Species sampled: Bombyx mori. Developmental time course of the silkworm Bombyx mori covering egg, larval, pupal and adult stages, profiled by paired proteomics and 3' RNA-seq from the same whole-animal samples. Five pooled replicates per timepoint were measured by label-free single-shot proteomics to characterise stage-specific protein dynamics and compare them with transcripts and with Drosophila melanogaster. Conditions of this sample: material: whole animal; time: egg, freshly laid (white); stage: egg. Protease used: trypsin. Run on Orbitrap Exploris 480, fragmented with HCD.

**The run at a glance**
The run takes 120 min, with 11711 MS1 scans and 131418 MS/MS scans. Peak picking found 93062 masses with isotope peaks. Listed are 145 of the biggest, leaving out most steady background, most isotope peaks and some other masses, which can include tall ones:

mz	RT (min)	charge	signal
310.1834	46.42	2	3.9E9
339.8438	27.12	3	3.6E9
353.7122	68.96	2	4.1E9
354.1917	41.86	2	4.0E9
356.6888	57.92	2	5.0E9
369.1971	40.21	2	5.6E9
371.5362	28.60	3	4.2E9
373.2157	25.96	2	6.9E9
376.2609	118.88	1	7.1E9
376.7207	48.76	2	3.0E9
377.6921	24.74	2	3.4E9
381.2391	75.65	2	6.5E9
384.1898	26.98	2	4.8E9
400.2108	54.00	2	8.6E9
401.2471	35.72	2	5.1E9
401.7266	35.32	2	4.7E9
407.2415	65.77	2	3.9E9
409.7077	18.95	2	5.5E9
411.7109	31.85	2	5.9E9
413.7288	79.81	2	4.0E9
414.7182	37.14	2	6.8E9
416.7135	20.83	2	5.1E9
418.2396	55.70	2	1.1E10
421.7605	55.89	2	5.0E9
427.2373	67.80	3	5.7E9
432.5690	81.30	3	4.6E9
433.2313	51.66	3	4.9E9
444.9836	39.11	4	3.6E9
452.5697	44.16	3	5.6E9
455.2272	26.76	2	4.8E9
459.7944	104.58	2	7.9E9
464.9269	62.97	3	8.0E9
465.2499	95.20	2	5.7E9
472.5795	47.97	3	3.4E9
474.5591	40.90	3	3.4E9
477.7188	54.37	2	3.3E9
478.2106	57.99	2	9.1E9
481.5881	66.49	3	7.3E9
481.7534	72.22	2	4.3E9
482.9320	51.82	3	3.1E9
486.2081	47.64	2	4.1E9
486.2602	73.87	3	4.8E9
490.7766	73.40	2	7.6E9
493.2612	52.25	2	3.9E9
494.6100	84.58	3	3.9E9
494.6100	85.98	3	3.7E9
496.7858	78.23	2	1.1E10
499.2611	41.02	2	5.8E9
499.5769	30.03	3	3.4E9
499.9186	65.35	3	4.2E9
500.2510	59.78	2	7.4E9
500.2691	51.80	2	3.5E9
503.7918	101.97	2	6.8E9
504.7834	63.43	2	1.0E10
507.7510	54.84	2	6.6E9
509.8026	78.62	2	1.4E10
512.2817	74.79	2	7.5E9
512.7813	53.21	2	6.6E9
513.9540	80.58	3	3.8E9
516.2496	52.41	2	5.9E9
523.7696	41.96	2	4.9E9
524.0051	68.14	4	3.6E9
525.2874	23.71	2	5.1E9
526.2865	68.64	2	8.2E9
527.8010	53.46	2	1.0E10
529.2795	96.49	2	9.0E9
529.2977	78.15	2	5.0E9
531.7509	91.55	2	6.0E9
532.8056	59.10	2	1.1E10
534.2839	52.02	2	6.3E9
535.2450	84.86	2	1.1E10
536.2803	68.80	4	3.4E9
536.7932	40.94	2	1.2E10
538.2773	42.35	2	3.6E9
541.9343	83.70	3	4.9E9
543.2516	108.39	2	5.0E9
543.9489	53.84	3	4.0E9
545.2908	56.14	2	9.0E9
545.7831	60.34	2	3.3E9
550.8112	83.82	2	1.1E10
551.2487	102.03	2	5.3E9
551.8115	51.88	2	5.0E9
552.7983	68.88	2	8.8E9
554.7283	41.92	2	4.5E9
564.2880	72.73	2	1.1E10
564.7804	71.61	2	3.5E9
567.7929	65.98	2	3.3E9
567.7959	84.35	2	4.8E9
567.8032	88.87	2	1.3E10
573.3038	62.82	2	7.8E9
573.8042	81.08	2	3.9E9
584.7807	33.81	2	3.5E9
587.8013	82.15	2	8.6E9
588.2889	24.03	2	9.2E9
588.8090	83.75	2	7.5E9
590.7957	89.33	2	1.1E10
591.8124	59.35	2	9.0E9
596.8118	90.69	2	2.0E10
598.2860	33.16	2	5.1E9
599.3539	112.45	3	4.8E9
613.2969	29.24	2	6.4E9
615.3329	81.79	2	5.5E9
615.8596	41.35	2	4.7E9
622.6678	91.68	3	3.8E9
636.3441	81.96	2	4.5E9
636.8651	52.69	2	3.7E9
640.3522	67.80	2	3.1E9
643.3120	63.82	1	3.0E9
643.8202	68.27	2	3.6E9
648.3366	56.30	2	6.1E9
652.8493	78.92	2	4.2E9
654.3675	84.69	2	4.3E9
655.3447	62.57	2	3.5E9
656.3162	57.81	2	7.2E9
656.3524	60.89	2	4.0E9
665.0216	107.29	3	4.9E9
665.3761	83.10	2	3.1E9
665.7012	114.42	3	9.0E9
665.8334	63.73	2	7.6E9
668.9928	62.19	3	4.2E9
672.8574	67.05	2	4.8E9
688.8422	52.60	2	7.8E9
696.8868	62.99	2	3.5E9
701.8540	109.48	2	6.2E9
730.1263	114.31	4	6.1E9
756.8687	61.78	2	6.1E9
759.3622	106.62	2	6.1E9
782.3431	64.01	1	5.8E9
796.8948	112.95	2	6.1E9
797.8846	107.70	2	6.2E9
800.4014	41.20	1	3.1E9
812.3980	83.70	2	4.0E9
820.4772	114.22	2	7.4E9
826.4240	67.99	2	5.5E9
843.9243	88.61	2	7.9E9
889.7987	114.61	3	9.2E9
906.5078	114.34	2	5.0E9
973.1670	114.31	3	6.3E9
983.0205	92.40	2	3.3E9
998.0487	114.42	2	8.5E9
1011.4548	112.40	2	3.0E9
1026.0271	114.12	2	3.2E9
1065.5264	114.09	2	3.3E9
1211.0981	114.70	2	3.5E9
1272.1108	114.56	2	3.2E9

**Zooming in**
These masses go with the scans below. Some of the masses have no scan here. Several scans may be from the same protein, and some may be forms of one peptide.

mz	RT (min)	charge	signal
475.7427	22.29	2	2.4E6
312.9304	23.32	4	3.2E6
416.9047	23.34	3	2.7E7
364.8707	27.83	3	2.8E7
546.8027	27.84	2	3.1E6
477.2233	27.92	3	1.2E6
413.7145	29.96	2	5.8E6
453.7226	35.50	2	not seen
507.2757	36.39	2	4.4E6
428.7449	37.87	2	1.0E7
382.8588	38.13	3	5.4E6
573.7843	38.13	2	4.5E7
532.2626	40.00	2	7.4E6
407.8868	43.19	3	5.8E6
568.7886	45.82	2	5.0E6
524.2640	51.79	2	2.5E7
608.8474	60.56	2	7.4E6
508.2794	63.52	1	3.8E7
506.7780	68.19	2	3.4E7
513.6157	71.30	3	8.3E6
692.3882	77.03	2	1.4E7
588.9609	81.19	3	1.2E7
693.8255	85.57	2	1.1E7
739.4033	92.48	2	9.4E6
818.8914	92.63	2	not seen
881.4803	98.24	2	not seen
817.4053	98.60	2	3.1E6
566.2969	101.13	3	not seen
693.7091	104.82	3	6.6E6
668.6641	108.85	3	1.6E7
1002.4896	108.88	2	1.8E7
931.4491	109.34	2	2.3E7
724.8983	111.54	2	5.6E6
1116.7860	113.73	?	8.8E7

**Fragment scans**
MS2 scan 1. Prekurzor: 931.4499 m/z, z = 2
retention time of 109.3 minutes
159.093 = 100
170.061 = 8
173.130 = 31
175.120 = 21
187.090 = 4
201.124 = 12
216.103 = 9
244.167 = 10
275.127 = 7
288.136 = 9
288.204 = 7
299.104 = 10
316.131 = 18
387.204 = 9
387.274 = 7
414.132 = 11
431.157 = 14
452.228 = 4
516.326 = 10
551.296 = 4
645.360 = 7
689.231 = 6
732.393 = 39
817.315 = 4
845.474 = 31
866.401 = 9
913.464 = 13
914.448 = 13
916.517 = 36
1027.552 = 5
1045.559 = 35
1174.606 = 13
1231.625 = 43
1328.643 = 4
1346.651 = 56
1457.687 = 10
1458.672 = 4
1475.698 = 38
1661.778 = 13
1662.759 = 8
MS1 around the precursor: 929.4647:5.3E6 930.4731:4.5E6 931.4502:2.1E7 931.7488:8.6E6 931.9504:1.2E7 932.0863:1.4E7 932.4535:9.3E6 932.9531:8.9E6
Annotated peaks: y1 at 175.120; y2 at 288.204; y3 at 387.274; y5 at 645.360; y6 at 732.393; y7 at 845.474; y8 at 916.517; y9 at 1045.559; y10 at 1174.606; y11 at 1231.625; y12 at 1346.651; y13 at 1475.698; y14 at 1661.778; b2 at 201.124; b3 at 387.204; y9-H2O at 1027.552; y12-H2O at 1328.643; y13-H2O at 1457.687; y13-NH3 at 1458.672; a2 at 173.130; internal-WE-CO at 288.136; internal-WE at 316.131; internal-WED at 431.157; immonium W at 159.093
Plausible peptides:
1. SIWEDGEEALSEEVLR (99%)
Protein: AAA+ ATPase domain-containing protein (A0A8R2AK78)

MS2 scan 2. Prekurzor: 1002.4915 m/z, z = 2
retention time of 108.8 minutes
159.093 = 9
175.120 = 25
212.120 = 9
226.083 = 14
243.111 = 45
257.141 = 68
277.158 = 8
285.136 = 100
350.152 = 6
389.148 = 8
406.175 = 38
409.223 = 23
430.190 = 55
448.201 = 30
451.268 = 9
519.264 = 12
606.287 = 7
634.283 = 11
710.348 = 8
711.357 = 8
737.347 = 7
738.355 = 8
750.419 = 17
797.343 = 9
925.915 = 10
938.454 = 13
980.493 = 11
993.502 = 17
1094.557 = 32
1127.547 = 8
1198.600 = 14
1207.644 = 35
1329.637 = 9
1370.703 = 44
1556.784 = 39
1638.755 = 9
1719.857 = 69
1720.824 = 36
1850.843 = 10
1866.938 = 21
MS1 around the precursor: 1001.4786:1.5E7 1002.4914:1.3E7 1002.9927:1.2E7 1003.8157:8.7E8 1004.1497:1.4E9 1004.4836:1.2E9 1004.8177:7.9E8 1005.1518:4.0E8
Annotated peaks: y1 at 175.120; y3 at 451.268; y6 at 750.419; y8 at 993.502; y9 at 1094.557; y10 at 1207.644; y11 at 1370.703; y12 at 1556.784; y13 at 1719.857; y14 at 1866.938; b2 at 285.136; b3 at 448.201; b4 at 634.283; b5 at 797.343; b3-H2O at 430.190; a2 at 257.141; a4 at 606.287; internal-YL at 277.158; internal-YW at 350.152; immonium W at 159.093
Plausible peptides:
1. HFYWYLTNEGIEYLR (99%)
Protein: Ribosomal protein S10 (RpS10, Q5UAN4)

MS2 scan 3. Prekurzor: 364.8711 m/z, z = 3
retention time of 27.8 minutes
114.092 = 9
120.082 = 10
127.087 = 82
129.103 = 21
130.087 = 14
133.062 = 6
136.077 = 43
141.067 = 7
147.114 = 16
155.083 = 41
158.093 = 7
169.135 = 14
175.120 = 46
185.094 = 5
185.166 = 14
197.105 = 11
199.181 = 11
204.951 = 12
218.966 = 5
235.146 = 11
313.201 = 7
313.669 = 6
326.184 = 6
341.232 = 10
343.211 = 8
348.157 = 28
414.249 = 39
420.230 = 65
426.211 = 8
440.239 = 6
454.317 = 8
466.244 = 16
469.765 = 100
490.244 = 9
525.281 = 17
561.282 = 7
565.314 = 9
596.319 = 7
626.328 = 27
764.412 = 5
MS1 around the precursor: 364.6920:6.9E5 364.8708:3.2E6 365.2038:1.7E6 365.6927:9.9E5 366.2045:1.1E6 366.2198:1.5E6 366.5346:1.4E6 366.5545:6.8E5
Annotated peaks: y1 at 175.120; y3 at 343.211; y4 at 414.249; y6 at 626.328; y6 2+ at 313.669; y8 2+ at 420.230; y9 2+ at 469.765; b2 at 155.083; y1-NH3 at 158.093; y3-NH3 at 326.184; a2 at 127.087; internal-VGR at 313.201; internal-GRPD at 426.211
Plausible peptides:
1. GPVGRPDAPAR (99%)
Protein: Ribosomal protein S10 (RpS10, Q5UAN4)

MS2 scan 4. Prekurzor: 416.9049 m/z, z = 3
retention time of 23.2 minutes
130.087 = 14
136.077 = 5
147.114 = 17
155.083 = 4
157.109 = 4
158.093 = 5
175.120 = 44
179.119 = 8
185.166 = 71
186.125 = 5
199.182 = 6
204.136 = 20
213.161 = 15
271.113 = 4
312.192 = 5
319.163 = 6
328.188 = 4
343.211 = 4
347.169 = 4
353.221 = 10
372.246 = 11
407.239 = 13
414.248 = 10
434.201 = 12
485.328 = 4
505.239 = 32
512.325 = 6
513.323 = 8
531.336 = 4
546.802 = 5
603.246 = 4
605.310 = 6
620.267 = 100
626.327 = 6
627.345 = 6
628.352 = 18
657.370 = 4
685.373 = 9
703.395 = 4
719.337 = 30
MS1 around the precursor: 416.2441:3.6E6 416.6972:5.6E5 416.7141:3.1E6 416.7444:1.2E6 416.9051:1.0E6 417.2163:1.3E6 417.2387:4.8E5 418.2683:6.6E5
Compared with scan 3, the neutral mass is about 156.10 Da heavier. Recurring here: that scan's y1, y3, y4 and y6.
Annotated peaks: y1 at 175.120; y3 at 343.211; y4 at 414.248; y6 at 626.327; y11 2+ at 546.802; b6 2+ at 312.192; y1-H2O at 157.109; y1-NH3 at 158.093
Plausible peptides:
1. RGPVGRPDAPAR (90%)
Protein: Ribosomal protein S10 (RpS10, Q5UAN4)
Likely interfering peptide: IVDASGDR (2+, m/z 416.71): b2 at 213.161; b3 at 328.188; y3 at 347.169; y4 at 434.201; y5 at 505.239; y6 at 620.267; y7 at 719.337

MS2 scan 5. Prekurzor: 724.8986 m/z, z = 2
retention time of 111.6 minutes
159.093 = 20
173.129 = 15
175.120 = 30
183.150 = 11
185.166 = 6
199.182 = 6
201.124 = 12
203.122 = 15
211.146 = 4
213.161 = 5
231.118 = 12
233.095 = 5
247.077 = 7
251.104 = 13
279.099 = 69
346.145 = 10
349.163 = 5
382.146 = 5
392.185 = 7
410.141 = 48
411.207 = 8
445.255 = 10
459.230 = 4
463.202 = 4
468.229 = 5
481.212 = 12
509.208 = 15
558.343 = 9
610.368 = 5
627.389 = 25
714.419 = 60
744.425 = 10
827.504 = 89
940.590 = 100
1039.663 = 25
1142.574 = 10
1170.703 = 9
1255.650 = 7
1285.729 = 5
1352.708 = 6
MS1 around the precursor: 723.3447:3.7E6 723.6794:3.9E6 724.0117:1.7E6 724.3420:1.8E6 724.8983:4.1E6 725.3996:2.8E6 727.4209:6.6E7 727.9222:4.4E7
Annotated peaks: y1 at 175.120; y5 at 627.389; y6 at 714.419; y7 at 827.504; y8 at 940.590; y9 at 1039.663; y10 at 1170.703; y11 at 1285.729; b2 at 279.099; b3 at 410.141; b4 at 509.208; a2 at 251.104; a3 at 382.146; a4 at 481.212; internal-IS-CO at 173.129; internal-PI-CO at 183.150; internal-VI-CO at 185.166; internal-IS at 201.124; internal-MV-CO at 203.122; internal-PI at 211.146; internal-VI at 213.161; internal-MV at 231.118; internal-DM at 247.077; internal-DMV at 346.145; internal-DMVI at 459.230
Plausible peptides:
1. YDMVIISPILER (99%)
Protein: Beta-ureidopropionase (101737692, A0A8R1WJ61)

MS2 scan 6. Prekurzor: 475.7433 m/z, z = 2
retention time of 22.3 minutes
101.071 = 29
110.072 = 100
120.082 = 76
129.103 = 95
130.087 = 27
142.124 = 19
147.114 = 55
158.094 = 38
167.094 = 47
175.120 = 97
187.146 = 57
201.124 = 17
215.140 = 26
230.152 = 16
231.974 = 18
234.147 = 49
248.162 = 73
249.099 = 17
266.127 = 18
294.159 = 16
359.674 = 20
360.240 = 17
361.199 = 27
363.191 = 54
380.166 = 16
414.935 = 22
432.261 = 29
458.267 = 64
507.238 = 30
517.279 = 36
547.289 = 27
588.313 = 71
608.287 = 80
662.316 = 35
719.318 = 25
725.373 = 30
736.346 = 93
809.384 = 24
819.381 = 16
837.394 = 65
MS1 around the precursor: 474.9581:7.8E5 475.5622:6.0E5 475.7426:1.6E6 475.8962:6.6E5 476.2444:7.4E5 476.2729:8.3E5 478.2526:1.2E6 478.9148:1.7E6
Annotated peaks: y1 at 175.120; y4 at 507.238; y5 at 608.287; y6 at 736.346; y7 at 837.394; b2 at 215.140; y1-NH3 at 158.094; y6-NH3 at 719.318; y6-H2O 2+ at 359.674; y7-H2O at 819.381; a2 at 187.146; immonium Q at 101.071
Plausible peptides:
1. ITQTSNMR (99%)
Protein: Uncharacterized protein (A0A8R1WPT2)

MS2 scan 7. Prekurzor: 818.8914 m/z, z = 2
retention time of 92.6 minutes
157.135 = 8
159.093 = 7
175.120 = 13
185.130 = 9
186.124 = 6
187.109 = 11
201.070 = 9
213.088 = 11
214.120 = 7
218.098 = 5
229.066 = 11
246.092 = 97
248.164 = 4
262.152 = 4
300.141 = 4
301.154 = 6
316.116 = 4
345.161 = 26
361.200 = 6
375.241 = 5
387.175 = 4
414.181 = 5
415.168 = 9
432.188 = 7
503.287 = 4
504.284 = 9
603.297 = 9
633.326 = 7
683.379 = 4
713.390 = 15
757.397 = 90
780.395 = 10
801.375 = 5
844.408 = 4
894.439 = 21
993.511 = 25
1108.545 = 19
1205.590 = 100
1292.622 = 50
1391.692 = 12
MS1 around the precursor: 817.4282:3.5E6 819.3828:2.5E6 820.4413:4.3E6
Annotated peaks: y1 at 175.120; y2 at 262.152; y3 at 375.241; y4 at 504.284; y5 at 633.326; y6 at 780.395; y7 at 894.439; y8 at 993.511; y9 at 1108.545; y10 at 1205.590; y10 2+ at 603.297; y11 at 1292.622; y12 at 1391.692; b2 at 246.092; b3 at 345.161; b2-NH3 at 229.066; b4-H2O at 414.181; b4-NH3 at 415.168; a2 at 218.098; internal-NV-CO at 186.124; internal-VS at 187.109; internal-PD at 213.088; internal-NV at 214.120; internal-NVS at 301.154
Plausible peptides:
1. MNVSPDVNFEELSR (99%)
Protein: AAA+ ATPase domain-containing protein (A0A8R2AK78)

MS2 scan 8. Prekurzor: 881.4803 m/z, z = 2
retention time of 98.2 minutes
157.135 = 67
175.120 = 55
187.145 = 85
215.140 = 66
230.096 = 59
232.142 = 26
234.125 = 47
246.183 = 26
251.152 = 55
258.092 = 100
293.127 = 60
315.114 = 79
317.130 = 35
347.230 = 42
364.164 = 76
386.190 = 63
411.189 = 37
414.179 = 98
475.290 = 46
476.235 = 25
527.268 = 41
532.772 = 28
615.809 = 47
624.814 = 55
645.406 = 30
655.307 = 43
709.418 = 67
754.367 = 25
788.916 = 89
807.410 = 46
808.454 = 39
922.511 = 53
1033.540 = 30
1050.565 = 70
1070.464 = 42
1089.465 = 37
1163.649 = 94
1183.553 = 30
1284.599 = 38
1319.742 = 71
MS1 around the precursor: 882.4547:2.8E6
Annotated peaks: y3 at 347.230; y4 at 475.290; y7 at 808.454; y8 at 922.511; y9 at 1050.565; y10 at 1163.649; y12 at 1319.742; y14 2+ at 788.916; y9-NH3 at 1033.540; a2 at 157.135; internal-PC[Carbamidomethyl]G at 315.114; internal-C[Carbamidomethyl]GV at 317.130; internal-PC[Carbamidomethyl]GVL at 527.268
Plausible peptides:
1. AIPC[Carbamidomethyl]GVLQNYAVQSLK selected as M+1 (99%)
Protein: Uncharacterized protein (A0A8R1WPT2)

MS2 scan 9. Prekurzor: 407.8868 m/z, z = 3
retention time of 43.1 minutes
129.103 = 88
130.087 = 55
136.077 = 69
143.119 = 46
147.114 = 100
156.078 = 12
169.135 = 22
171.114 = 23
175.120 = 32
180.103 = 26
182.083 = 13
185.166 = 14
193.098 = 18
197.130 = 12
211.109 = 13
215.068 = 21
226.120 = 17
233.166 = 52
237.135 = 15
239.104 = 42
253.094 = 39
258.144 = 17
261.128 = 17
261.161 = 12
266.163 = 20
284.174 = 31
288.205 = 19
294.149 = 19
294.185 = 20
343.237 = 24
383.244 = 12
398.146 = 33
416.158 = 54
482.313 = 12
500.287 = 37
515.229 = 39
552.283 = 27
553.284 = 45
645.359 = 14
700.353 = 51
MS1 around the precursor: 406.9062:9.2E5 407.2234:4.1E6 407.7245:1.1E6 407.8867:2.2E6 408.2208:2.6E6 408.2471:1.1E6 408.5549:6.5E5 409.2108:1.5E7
Annotated peaks: y1 at 147.114; y2 at 284.174; y3 at 383.244; y4 at 482.313; b2 at 253.094; b3 at 416.158; b4 at 515.229; y1-H2O at 129.103; y1-NH3 at 130.087; y2-H2O at 266.163; b3-H2O at 398.146; immonium Y at 136.077
Plausible peptides:
1. HDYVPQVVHK (99%)
Protein: Beta-ureidopropionase (101737692, A0A8R1WJ61)

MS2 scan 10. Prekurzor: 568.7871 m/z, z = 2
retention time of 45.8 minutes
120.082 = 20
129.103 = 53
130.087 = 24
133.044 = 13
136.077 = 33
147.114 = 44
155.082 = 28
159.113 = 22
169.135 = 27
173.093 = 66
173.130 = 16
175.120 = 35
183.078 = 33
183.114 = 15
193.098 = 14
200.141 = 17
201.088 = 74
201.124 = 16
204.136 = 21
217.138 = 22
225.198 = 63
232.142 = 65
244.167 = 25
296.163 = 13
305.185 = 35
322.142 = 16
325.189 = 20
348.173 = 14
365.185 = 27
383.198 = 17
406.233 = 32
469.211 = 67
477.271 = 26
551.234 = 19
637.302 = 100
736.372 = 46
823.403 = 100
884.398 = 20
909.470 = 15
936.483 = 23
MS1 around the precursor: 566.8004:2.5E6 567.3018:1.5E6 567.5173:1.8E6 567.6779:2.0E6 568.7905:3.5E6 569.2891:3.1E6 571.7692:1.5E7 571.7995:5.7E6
Annotated peaks: y1 at 147.114; y2 at 204.136; y3 at 305.185; y4 at 406.233; y5 at 477.271; y6 at 637.302; y7 at 736.372; y8 at 823.403; y9 at 936.483; b2 at 201.088; y1-H2O at 129.103; y1-NH3 at 130.087; b2-H2O at 183.078; b3-H2O at 296.163; b4-H2O at 383.198; a2 at 173.093; internal-LS-CO at 173.130; internal-LS-H2O at 183.114; internal-LS at 201.124; immonium C(cam) at 133.044
Plausible peptides:
1. EALSVC[Carbamidomethyl]ATTGK (99%)
Protein: Anamorsin homolog (101735486, A0A8R1WNG9)

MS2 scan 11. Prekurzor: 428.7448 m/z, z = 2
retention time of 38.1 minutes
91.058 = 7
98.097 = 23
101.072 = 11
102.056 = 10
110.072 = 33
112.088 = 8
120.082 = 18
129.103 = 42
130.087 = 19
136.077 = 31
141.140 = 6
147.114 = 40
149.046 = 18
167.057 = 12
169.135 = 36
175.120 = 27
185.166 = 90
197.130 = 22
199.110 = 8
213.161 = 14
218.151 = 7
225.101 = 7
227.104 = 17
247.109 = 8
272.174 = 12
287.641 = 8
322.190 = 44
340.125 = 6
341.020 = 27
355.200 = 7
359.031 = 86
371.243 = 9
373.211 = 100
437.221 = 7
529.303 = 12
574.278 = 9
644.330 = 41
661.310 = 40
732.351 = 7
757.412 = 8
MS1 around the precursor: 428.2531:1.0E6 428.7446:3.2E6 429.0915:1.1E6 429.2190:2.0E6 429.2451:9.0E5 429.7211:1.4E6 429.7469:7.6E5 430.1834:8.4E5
Annotated peaks: y1 at 175.120; y2 at 272.174; y3 at 371.243; y6-H2O 2+ at 355.200; a1 at 101.072; immonium R-NH3 at 112.088
Plausible peptides:
1. QDQIVPR selected as M+1 (20%)
2. M[Oxidation]VRVHAK (10%)
Protein: Activator 1 subunit 5 (692838, Q2F659), if the peptide is right

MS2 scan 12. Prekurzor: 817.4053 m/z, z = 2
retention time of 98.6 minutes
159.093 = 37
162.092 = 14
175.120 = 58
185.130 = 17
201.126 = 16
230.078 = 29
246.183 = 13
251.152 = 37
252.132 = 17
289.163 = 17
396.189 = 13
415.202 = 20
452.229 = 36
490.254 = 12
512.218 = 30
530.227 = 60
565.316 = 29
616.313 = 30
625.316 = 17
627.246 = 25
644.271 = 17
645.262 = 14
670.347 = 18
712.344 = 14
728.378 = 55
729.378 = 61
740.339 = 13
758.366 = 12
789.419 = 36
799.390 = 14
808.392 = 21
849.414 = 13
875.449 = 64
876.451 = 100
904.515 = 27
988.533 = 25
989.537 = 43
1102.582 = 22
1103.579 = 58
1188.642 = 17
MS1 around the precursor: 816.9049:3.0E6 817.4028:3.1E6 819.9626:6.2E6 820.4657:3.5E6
Annotated peaks: y2 at 246.183; y4 at 490.254; y8 at 904.515; y11 at 1188.642; b2 at 230.078; p-H2O 2+ at 808.392
Plausible peptides:
1. NDSQ[Deamidated]GNITSLIEDVK (40%)
2. NDSQGN[Deamidated]ITSLIEDVK (5%)
Protein: Anamorsin homolog (101735486, A0A8R1WNG9), if the peptide is right

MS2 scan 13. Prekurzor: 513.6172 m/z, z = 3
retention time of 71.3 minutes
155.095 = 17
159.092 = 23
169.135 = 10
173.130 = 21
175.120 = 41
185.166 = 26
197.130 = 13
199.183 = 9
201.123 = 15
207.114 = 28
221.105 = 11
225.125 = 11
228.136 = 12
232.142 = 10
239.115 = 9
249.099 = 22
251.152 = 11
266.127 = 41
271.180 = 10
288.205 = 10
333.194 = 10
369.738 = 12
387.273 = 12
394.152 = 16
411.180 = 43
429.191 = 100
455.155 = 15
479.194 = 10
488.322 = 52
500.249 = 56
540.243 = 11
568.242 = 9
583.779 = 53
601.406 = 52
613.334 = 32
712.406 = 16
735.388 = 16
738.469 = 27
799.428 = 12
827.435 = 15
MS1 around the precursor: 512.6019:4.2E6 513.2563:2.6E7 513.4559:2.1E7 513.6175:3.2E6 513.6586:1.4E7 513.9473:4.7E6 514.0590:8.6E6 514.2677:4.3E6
Annotated peaks: y7 at 827.435; b4 at 500.249; b5 at 613.334; b6 at 712.406; b7 at 799.428; b10 2+ at 583.779; internal-SHDD at 455.155
Plausible peptides:
1. RLDDLVSHDDIIK (90%)
Protein: Activator 1 subunit 5 (692838, Q2F659)

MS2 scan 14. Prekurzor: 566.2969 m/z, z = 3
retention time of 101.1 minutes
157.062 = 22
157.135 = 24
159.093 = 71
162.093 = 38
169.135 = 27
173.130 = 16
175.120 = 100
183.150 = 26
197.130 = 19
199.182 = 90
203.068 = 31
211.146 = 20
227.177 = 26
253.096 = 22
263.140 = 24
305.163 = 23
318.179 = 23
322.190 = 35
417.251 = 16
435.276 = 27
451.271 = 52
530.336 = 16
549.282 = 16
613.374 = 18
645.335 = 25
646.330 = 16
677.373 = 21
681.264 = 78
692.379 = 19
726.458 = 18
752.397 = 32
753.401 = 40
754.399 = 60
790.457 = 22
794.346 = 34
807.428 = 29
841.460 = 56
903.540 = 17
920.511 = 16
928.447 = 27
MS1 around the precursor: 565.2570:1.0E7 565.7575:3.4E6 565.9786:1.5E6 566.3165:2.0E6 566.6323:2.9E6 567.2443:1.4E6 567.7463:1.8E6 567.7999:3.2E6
Annotated peaks: y3 at 318.179; y4 at 417.251; y5 at 530.336; y6 at 677.373; y7 at 790.457; y8 at 903.540; b2 at 253.096; b6 at 681.264; b7 at 794.346; y6-CH4SO at 613.374; y7-CH4SO at 726.458
Plausible peptides:
1. DHADQNILIM[Oxidation]LVGNK (99%)
Protein: Ras-related GTP-binding protein Rab11 (Q19KB8)

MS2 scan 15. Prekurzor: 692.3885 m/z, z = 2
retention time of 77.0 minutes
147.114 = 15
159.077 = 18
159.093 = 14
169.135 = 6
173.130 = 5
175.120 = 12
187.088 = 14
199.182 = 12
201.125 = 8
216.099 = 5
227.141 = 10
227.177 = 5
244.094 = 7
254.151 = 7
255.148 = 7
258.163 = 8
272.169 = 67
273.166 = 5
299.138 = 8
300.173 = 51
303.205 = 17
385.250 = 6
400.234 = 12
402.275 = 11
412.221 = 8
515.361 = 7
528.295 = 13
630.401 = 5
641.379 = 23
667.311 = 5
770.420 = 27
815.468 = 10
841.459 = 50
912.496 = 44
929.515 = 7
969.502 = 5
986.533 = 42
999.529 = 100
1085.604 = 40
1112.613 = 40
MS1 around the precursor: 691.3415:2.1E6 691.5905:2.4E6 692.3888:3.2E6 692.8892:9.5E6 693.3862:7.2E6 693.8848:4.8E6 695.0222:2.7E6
Annotated peaks: y1 at 175.120; y3 at 400.234; y4 at 528.295; y5 at 641.379; y6 at 770.420; y7 at 841.459; y8 at 912.496; y9 at 999.529; b2 at 159.077; b4 at 385.250; b11 at 1112.613; y2-NH3 at 255.148; b3-H2O at 254.151; internal-LS-CO at 173.130; internal-IL-CO at 199.182; internal-LS at 201.125; internal-IL at 227.177
Plausible peptides:
1. SAILSAAELQQPR (75%)

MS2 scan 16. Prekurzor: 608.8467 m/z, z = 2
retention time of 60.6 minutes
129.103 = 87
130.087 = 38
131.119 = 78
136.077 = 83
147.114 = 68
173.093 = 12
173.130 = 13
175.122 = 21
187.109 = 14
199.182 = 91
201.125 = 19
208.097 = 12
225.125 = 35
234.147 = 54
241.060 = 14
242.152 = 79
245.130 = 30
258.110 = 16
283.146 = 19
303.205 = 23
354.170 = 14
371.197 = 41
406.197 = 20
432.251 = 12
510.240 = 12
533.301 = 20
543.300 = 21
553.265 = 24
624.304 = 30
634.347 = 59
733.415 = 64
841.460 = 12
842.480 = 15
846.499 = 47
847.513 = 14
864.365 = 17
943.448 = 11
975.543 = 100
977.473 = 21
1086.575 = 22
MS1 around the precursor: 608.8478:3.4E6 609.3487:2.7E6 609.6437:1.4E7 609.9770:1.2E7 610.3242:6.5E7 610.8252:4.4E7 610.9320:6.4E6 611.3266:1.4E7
Annotated peaks: y1 at 147.114; y3 at 303.205; y4 at 432.251; y5 at 533.301; y6 at 634.347; y7 at 733.415; y8 at 846.499; y9 at 975.543; b2 at 242.152; b3 at 371.197; y1-H2O at 129.103; y1-NH3 at 130.087; y10-NH3 at 1086.575; y10-H2O 2+ at 543.300; b2-NH3 at 225.125; b3-NH3 at 354.170; internal-VT-CO at 173.130; internal-VT at 201.125; internal-QE at 258.110
Plausible peptides:
1. LQEIVTTEGVK (99%)
Protein: Activator 1 subunit 5 (692838, Q2F659)

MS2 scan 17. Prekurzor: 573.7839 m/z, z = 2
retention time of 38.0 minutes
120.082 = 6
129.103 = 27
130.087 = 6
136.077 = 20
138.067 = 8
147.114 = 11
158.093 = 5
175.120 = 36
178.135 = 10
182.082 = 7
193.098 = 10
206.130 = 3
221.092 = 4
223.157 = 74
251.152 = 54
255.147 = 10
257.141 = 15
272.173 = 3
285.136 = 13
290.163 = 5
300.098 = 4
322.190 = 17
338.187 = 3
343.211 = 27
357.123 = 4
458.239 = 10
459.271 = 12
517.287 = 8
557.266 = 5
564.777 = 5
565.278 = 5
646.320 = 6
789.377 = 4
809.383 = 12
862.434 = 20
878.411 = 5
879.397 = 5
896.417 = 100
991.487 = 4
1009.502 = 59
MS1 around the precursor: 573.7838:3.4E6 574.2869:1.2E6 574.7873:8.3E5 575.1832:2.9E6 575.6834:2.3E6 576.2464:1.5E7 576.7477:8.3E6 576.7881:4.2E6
Annotated peaks: y1 at 175.120; y5 at 646.320; y6 at 809.383; y7 at 896.417; y8 at 1009.502; b2 at 251.152; b3 at 338.187; y1-NH3 at 158.093; y7-H2O at 878.411; y7-NH3 at 879.397; y8-H2O at 991.487; a2 at 223.157; p-H2O 2+ at 564.777; immonium Y at 136.077; p-H2O 2+ isotope at 565.278
Plausible peptides:
1. HLSYENVER (99%)
Protein: Ras-related GTP-binding protein Rab11 (Q19KB8)

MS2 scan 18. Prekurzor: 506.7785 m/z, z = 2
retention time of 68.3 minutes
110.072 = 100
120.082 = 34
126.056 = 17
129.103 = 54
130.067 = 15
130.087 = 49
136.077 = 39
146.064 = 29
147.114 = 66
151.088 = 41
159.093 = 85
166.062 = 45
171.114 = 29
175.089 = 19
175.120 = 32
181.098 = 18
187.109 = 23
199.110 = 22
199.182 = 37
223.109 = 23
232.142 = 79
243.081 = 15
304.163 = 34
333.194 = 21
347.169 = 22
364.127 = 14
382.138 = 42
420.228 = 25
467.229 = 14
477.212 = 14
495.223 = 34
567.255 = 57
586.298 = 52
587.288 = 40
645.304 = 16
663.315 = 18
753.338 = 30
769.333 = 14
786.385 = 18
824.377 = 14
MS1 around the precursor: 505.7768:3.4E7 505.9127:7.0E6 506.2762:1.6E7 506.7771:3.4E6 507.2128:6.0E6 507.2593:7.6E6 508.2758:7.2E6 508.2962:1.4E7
Annotated peaks: -
Plausible peptides: unassigned

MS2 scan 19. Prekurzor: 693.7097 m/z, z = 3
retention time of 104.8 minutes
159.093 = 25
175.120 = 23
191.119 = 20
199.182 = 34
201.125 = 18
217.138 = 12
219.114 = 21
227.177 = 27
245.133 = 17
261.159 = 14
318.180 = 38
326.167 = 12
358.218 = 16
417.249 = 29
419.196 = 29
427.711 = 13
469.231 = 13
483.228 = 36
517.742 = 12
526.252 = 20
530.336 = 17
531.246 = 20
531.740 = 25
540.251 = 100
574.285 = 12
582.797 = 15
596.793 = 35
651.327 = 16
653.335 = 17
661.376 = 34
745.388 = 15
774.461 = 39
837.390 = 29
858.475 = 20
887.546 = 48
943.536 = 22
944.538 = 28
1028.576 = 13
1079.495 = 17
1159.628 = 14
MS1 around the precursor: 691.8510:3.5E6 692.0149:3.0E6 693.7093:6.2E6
Compared with scan 14, the neutral mass is about 382.24 Da heavier. Shared peaks include scan 14's y3, y4 and y5.
Annotated peaks: y2 at 261.159; y3 at 318.180; y4 at 417.249; y5 at 530.336; y6 at 661.376; y7 at 774.461; y8 at 887.546; b5 at 651.327; b5 2+ at 326.167; b7 at 837.390; b7 2+ at 419.196; b8 2+ at 483.228; b9 at 1079.495; b9 2+ at 540.251; b10 2+ at 596.793; b11 2+ at 653.335; b3-H2O 2+ at 191.119; b9-H2O 2+ at 531.246; b9-NH3 2+ at 531.740; internal-IL-CO at 199.182; internal-IM-CO at 217.138; internal-IL at 227.177; internal-IM at 245.133; internal-LIM at 358.218
Plausible peptides:
1. ELRDHADQNILIMLVGNK (99%)
Protein: Ras-related GTP-binding protein Rab11 (Q19KB8)

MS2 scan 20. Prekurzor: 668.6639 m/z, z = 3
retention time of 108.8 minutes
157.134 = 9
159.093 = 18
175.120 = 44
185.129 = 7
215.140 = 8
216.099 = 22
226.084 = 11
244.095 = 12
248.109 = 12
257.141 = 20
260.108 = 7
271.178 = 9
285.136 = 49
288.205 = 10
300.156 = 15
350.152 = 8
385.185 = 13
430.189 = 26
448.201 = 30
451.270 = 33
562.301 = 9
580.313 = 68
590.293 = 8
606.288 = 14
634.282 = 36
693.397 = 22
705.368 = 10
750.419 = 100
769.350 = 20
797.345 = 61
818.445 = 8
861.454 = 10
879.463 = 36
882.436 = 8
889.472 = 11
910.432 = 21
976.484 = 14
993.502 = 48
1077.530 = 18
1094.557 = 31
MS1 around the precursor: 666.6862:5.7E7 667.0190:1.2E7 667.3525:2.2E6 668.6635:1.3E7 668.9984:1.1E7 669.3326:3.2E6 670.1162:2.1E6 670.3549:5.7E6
The same neutral mass as scan 2, at another charge and at about the same time. Shared peaks include that scan's b3, b4, b5, y1, y3, y6, y8 and y9.
Annotated peaks: y1 at 175.120; y2 at 288.205; y3 at 451.270; y4 at 580.313; y5 at 693.397; y6 at 750.419; y7 at 879.463; y8 at 993.502; y9 at 1094.557; b2 at 285.136; b3 at 448.201; b4 at 634.282; b5 at 797.345; b6 at 910.432; y2-NH3 at 271.178; y4-H2O at 562.301; y7-H2O at 861.454; y8-NH3 at 976.484; y9-NH3 at 1077.530; b3-H2O at 430.189; a2 at 257.141; a4 at 606.288; a5 at 769.350; a6 at 882.436; internal-LT at 215.140; internal-TN at 216.099; internal-NE-H2O at 226.084; internal-NE at 244.095; internal-EGI at 300.156; internal-YW at 350.152; immonium W at 159.093
Plausible peptides:
1. HFYWYLTNEGIEYLR (99%)
Protein: Ribosomal protein S10 (RpS10, Q5UAN4)

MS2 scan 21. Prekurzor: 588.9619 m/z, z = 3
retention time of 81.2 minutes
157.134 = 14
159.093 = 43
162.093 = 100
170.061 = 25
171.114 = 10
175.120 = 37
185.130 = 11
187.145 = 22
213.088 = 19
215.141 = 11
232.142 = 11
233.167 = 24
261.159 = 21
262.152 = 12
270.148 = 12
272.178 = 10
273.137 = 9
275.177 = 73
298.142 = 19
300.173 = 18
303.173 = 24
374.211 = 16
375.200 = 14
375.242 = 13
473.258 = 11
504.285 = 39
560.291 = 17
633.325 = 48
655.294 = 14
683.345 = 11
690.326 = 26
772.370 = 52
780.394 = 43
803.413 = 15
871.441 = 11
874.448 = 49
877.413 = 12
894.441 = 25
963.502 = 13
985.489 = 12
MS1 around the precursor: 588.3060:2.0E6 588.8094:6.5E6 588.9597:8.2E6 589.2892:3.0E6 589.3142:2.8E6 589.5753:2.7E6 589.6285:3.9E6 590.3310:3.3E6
Compared with scan 7, this peptide measures about 128.10 Da heavier. Recurring here: scan 7's y1, y2, y3, y4, y5, y6 and y7. Shifted by that mass: scan 7's b3 to 473.258 (b4 here).
Annotated peaks: y1 at 175.120; y2 at 262.152; y3 at 375.242; y4 at 504.285; y5 at 633.325; y6 at 780.394; y7 at 894.441; b4 at 473.258; b5 at 560.291; b7 at 772.370; b8 at 871.441; b9 at 985.489; y7-NH3 at 877.413
Plausible peptides:
1. KMNVSPDVNFEELSR (99%)
Protein: AAA+ ATPase domain-containing protein (A0A8R2AK78)

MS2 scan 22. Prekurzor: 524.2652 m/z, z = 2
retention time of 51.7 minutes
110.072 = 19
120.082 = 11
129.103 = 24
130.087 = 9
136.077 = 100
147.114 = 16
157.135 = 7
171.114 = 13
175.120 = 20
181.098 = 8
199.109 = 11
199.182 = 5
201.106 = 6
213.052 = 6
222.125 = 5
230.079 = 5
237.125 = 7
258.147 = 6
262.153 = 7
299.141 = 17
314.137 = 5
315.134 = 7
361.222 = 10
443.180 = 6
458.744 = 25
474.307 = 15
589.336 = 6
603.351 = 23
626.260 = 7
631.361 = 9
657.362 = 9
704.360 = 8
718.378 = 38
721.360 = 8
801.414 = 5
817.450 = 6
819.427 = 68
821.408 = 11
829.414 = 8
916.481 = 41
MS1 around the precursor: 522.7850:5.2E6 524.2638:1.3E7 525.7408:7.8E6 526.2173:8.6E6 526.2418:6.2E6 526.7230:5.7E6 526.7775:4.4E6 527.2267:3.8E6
Annotated peaks: y1 at 175.120; y2 at 262.153; y3 at 361.222; y4 at 474.307; y5 at 603.351; y6 at 718.378; y7 at 819.427; y8 at 916.481; y8 2+ at 458.744; y7-H2O at 801.414; a2 at 201.106; internal-PT-CO at 171.114; internal-PT-H2O at 181.098; internal-PT at 199.109; internal-PTD at 314.137; internal-PTDE at 443.180
Plausible peptides:
1. MPTDEIVSR (99%)
Protein: AAA+ ATPase domain-containing protein (A0A8R2AK78)

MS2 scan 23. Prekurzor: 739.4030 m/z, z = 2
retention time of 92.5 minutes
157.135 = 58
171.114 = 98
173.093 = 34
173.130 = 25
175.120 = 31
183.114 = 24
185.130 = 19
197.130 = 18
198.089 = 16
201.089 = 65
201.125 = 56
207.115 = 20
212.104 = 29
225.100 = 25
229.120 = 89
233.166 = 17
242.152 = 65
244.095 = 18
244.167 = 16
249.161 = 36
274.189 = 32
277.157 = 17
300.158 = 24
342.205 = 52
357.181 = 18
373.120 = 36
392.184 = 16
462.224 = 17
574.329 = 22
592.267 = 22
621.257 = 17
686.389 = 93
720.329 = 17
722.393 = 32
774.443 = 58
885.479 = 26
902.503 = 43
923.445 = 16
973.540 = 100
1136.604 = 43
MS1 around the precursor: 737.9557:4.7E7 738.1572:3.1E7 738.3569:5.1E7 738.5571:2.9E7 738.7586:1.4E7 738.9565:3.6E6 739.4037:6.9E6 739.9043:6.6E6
Annotated peaks: y5 at 574.329; y7 at 774.443; y8 at 902.503; y9 at 973.540; y10 at 1136.604; b2 at 229.120; b3 at 342.205; y8-NH3 at 885.479; a2 at 201.125; internal-LNE at 357.181; internal-DLY at 392.184
Plausible peptides:
1. LDLYAQSLNEAIK (99%)
Protein: Beta-ureidopropionase (101737692, A0A8R1WJ61)

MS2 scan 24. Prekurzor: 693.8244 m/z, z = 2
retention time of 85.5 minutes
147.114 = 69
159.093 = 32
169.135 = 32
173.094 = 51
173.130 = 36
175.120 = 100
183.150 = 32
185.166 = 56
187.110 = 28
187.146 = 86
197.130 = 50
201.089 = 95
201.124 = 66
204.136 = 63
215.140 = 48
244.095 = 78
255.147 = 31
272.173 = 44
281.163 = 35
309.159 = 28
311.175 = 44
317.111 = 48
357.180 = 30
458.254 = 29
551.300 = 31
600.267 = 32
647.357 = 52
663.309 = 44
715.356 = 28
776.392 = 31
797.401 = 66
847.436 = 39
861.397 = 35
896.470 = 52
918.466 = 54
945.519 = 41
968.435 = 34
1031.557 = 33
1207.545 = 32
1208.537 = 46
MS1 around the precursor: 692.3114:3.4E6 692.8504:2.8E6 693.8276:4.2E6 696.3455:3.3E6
Annotated peaks: -
Plausible peptides: no reliable match

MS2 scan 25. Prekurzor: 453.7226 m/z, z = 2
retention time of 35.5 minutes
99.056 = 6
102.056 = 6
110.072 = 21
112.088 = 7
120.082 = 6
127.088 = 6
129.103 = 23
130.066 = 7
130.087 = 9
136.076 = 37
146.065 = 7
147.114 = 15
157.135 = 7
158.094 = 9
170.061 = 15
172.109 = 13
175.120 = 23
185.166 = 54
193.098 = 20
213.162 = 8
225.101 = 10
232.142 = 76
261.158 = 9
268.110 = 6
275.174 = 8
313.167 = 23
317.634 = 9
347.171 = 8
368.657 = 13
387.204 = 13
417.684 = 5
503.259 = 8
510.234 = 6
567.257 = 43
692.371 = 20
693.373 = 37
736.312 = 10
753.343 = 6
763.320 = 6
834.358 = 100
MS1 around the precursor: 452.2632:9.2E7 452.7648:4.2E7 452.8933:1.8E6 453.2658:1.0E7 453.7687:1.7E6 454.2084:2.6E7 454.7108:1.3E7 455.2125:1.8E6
Annotated peaks: -
Plausible peptides: unknown

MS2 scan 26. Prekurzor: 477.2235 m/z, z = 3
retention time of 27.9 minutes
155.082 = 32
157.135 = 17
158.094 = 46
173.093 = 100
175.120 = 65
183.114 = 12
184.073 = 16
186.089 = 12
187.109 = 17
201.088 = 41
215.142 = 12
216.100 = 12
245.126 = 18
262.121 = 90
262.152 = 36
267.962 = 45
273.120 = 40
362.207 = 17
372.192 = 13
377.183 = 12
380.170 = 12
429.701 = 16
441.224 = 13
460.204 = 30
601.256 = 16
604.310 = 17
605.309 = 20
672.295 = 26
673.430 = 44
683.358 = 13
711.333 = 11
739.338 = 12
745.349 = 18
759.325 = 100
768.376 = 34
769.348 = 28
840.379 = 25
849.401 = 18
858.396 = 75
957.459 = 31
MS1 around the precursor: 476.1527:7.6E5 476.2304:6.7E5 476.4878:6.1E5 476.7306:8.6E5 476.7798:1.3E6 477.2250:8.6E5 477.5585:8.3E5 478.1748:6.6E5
Annotated peaks: y1 at 175.120; y3 at 441.224; y4 at 601.256; y5 at 672.295; y6 at 759.325; y6 2+ at 380.170; y7 at 858.396; y7 2+ at 429.701; y8 at 957.459; b2 at 201.088; y1-NH3 at 158.094; y7-H2O at 840.379; a2 at 173.093; internal-VS at 187.109; internal-SGA at 216.100; internal-GSGA at 273.120
Plausible peptides:
1. AEGSGAVVSAC[Carbamidomethyl]HER (99%)
Protein: DZF domain-containing protein (732918, A0A8R2M708)

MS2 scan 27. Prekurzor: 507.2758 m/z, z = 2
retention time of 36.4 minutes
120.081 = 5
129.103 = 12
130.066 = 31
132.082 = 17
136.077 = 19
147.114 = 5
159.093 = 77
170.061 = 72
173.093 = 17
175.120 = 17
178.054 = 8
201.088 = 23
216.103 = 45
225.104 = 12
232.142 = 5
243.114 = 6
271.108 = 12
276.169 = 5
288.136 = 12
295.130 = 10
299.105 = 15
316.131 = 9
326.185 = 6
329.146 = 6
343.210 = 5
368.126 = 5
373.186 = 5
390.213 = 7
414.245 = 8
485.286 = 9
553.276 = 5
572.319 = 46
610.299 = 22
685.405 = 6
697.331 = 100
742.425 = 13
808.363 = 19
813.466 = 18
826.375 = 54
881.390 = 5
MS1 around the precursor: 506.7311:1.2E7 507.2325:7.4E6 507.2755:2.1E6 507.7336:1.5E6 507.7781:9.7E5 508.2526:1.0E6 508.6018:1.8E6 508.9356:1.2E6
Annotated peaks: y1 at 175.120; y3 at 343.210; y4 at 414.245; y5 at 485.286; y6 at 572.319; y7 at 685.405; y8 at 742.425; y9 at 813.466; b2 at 201.088; b4 at 329.146; y3-NH3 at 326.185; a2 at 173.093
Plausible peptides:
1. AEAGISAAPAR (99%)
Protein: AP complex mu/sigma subunit domain-containing protein (A0A8R2ALS5)

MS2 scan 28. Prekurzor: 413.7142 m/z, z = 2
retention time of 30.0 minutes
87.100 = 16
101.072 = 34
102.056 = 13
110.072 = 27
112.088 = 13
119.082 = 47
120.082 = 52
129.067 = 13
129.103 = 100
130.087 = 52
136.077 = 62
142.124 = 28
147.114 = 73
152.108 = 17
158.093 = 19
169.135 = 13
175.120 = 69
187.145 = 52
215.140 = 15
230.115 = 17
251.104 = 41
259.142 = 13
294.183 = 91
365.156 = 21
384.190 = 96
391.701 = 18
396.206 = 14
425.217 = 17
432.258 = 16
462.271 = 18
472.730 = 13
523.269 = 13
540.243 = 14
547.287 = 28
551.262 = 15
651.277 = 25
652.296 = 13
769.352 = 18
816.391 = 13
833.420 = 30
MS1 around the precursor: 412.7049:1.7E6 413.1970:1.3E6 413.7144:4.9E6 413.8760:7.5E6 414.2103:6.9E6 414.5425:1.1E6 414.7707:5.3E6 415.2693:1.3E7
Annotated peaks: -
Plausible peptides: no confident match

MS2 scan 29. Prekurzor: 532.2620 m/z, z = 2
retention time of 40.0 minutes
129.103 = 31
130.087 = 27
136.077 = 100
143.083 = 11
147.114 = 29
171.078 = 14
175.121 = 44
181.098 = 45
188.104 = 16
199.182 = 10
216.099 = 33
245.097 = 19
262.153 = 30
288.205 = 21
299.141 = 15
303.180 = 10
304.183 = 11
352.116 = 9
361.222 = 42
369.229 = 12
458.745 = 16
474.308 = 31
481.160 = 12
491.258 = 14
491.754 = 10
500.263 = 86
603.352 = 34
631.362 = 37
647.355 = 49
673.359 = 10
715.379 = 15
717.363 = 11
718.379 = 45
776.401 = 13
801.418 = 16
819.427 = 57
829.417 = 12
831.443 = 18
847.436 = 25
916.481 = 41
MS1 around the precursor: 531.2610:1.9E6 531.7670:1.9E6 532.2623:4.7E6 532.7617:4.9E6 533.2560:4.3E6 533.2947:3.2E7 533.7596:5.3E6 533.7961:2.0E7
Against scan 22, this peptide measures about 15.99 Da heavier. Recurring here: that scan's y2, y3, y4, y5, y6, y7, y8 and y8 2+.
Annotated peaks: y1 at 175.121; y2 at 262.153; y3 at 361.222; y4 at 474.308; y5 at 603.352; y6 at 718.379; y7 at 819.427; y8 at 916.481; y8 2+ at 458.745; b2 at 245.097; y7-H2O at 801.418; b2-CH4SO at 181.098; p-CH4SO 2+ at 500.263
Plausible peptides:
1. M[Oxidation]PTDEIVSR (99%)
Protein: AAA+ ATPase domain-containing protein (A0A8R2AK78)

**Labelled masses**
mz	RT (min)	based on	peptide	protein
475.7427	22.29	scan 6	ITQTSNMR	Uncharacterized protein (A0A8R1WPT2)
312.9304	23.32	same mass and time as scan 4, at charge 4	RGPVGRPDAPAR	RpS10
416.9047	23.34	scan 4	RGPVGRPDAPAR	RpS10
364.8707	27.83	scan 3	GPVGRPDAPAR	RpS10
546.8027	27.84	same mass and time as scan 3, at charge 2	GPVGRPDAPAR	RpS10
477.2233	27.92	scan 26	AEGSGAVVSAC[Carbamidomethyl]HER	DZF domain-containing protein (A0A8R2M708)
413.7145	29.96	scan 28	unlabelled	-
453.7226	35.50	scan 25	unlabelled	-
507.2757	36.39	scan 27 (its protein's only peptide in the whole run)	AEAGISAAPAR	AP complex mu/sigma subunit domain-containing protein (A0A8R2ALS5) (rests on one peptide)
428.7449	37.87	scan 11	QDQIVPR selected as M+1 (only a guess)	Activator 1 subunit 5 (Q2F659), if the peptide is right
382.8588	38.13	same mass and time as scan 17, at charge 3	HLSYENVER	Ras-related GTP-binding protein Rab11 (Q19KB8)
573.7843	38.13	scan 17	HLSYENVER	Ras-related GTP-binding protein Rab11 (Q19KB8)
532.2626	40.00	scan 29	M[Oxidation]PTDEIVSR	AAA+ ATPase domain-containing protein (A0A8R2AK78)
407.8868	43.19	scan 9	HDYVPQVVHK	Beta-ureidopropionase (A0A8R1WJ61)
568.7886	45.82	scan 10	EALSVC[Carbamidomethyl]ATTGK	Anamorsin homolog (A0A8R1WNG9)
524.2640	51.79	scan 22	MPTDEIVSR	AAA+ ATPase domain-containing protein (A0A8R2AK78)
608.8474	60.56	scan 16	LQEIVTTEGVK	Activator 1 subunit 5 (Q2F659)
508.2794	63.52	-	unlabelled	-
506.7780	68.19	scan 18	unlabelled	-
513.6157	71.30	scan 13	RLDDLVSHDDIIK	Activator 1 subunit 5 (Q2F659)
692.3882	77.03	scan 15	SAILSAAELQQPR (uncertain)	-
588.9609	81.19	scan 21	KMNVSPDVNFEELSR	AAA+ ATPase domain-containing protein (A0A8R2AK78)
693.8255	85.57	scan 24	unlabelled	-
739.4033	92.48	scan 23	LDLYAQSLNEAIK	Beta-ureidopropionase (A0A8R1WJ61)
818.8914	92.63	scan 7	MNVSPDVNFEELSR	AAA+ ATPase domain-containing protein (A0A8R2AK78)
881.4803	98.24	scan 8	AIPC[Carbamidomethyl]GVLQNYAVQSLK selected as M+1	Uncharacterized protein (A0A8R1WPT2)
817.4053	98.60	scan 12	NDSQ[Deamidated]GNITSLIEDVK (only a guess)	Anamorsin homolog (A0A8R1WNG9), if the peptide is right
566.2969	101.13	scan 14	DHADQNILIM[Oxidation]LVGNK	Ras-related GTP-binding protein Rab11 (Q19KB8)
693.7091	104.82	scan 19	ELRDHADQNILIMLVGNK	Ras-related GTP-binding protein Rab11 (Q19KB8)
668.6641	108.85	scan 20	HFYWYLTNEGIEYLR	RpS10
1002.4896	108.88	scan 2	HFYWYLTNEGIEYLR	RpS10
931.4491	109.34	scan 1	SIWEDGEEALSEEVLR	AAA+ ATPase domain-containing protein (A0A8R2AK78)
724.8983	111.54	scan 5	YDMVIISPILER	Beta-ureidopropionase (A0A8R1WJ61)
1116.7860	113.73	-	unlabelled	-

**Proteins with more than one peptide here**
- Scans 1, 7, 21, 22 and 29: 4 peptides of AAA+ ATPase domain-containing protein (A0A8R2AK78). These scans cover residues 40-64 and 392-406 of its 459 residues.
- Scans 2, 3, 4 and 20: 3 peptides of Ribosomal protein S10 (RpS10, Q5UAN4). These scans cover residues 64-78 and 103-114 of its 160 residues.
- Scans 5, 9 and 23: 3 peptides of Beta-ureidopropionase (101737692, A0A8R1WJ61). These scans cover residues 159-170 and 363-385 of its 385 residues.
- Scans 6 and 8: 2 peptides of Uncharacterized protein (A0A8R1WPT2). These scans cover residues 356-363 and 365-380 of its 403 residues.
- Scans 13 and 16: 2 peptides of Activator 1 subunit 5 (692838, Q2F659). These scans cover residues 20-32 and 176-186 of its 334 residues. Scan 11 may belong here too.
- Scans 14, 17 and 19: 3 peptides of Ras-related GTP-binding protein Rab11 (Q19KB8). These scans cover residues 96-104 and 108-125 of its 213 residues.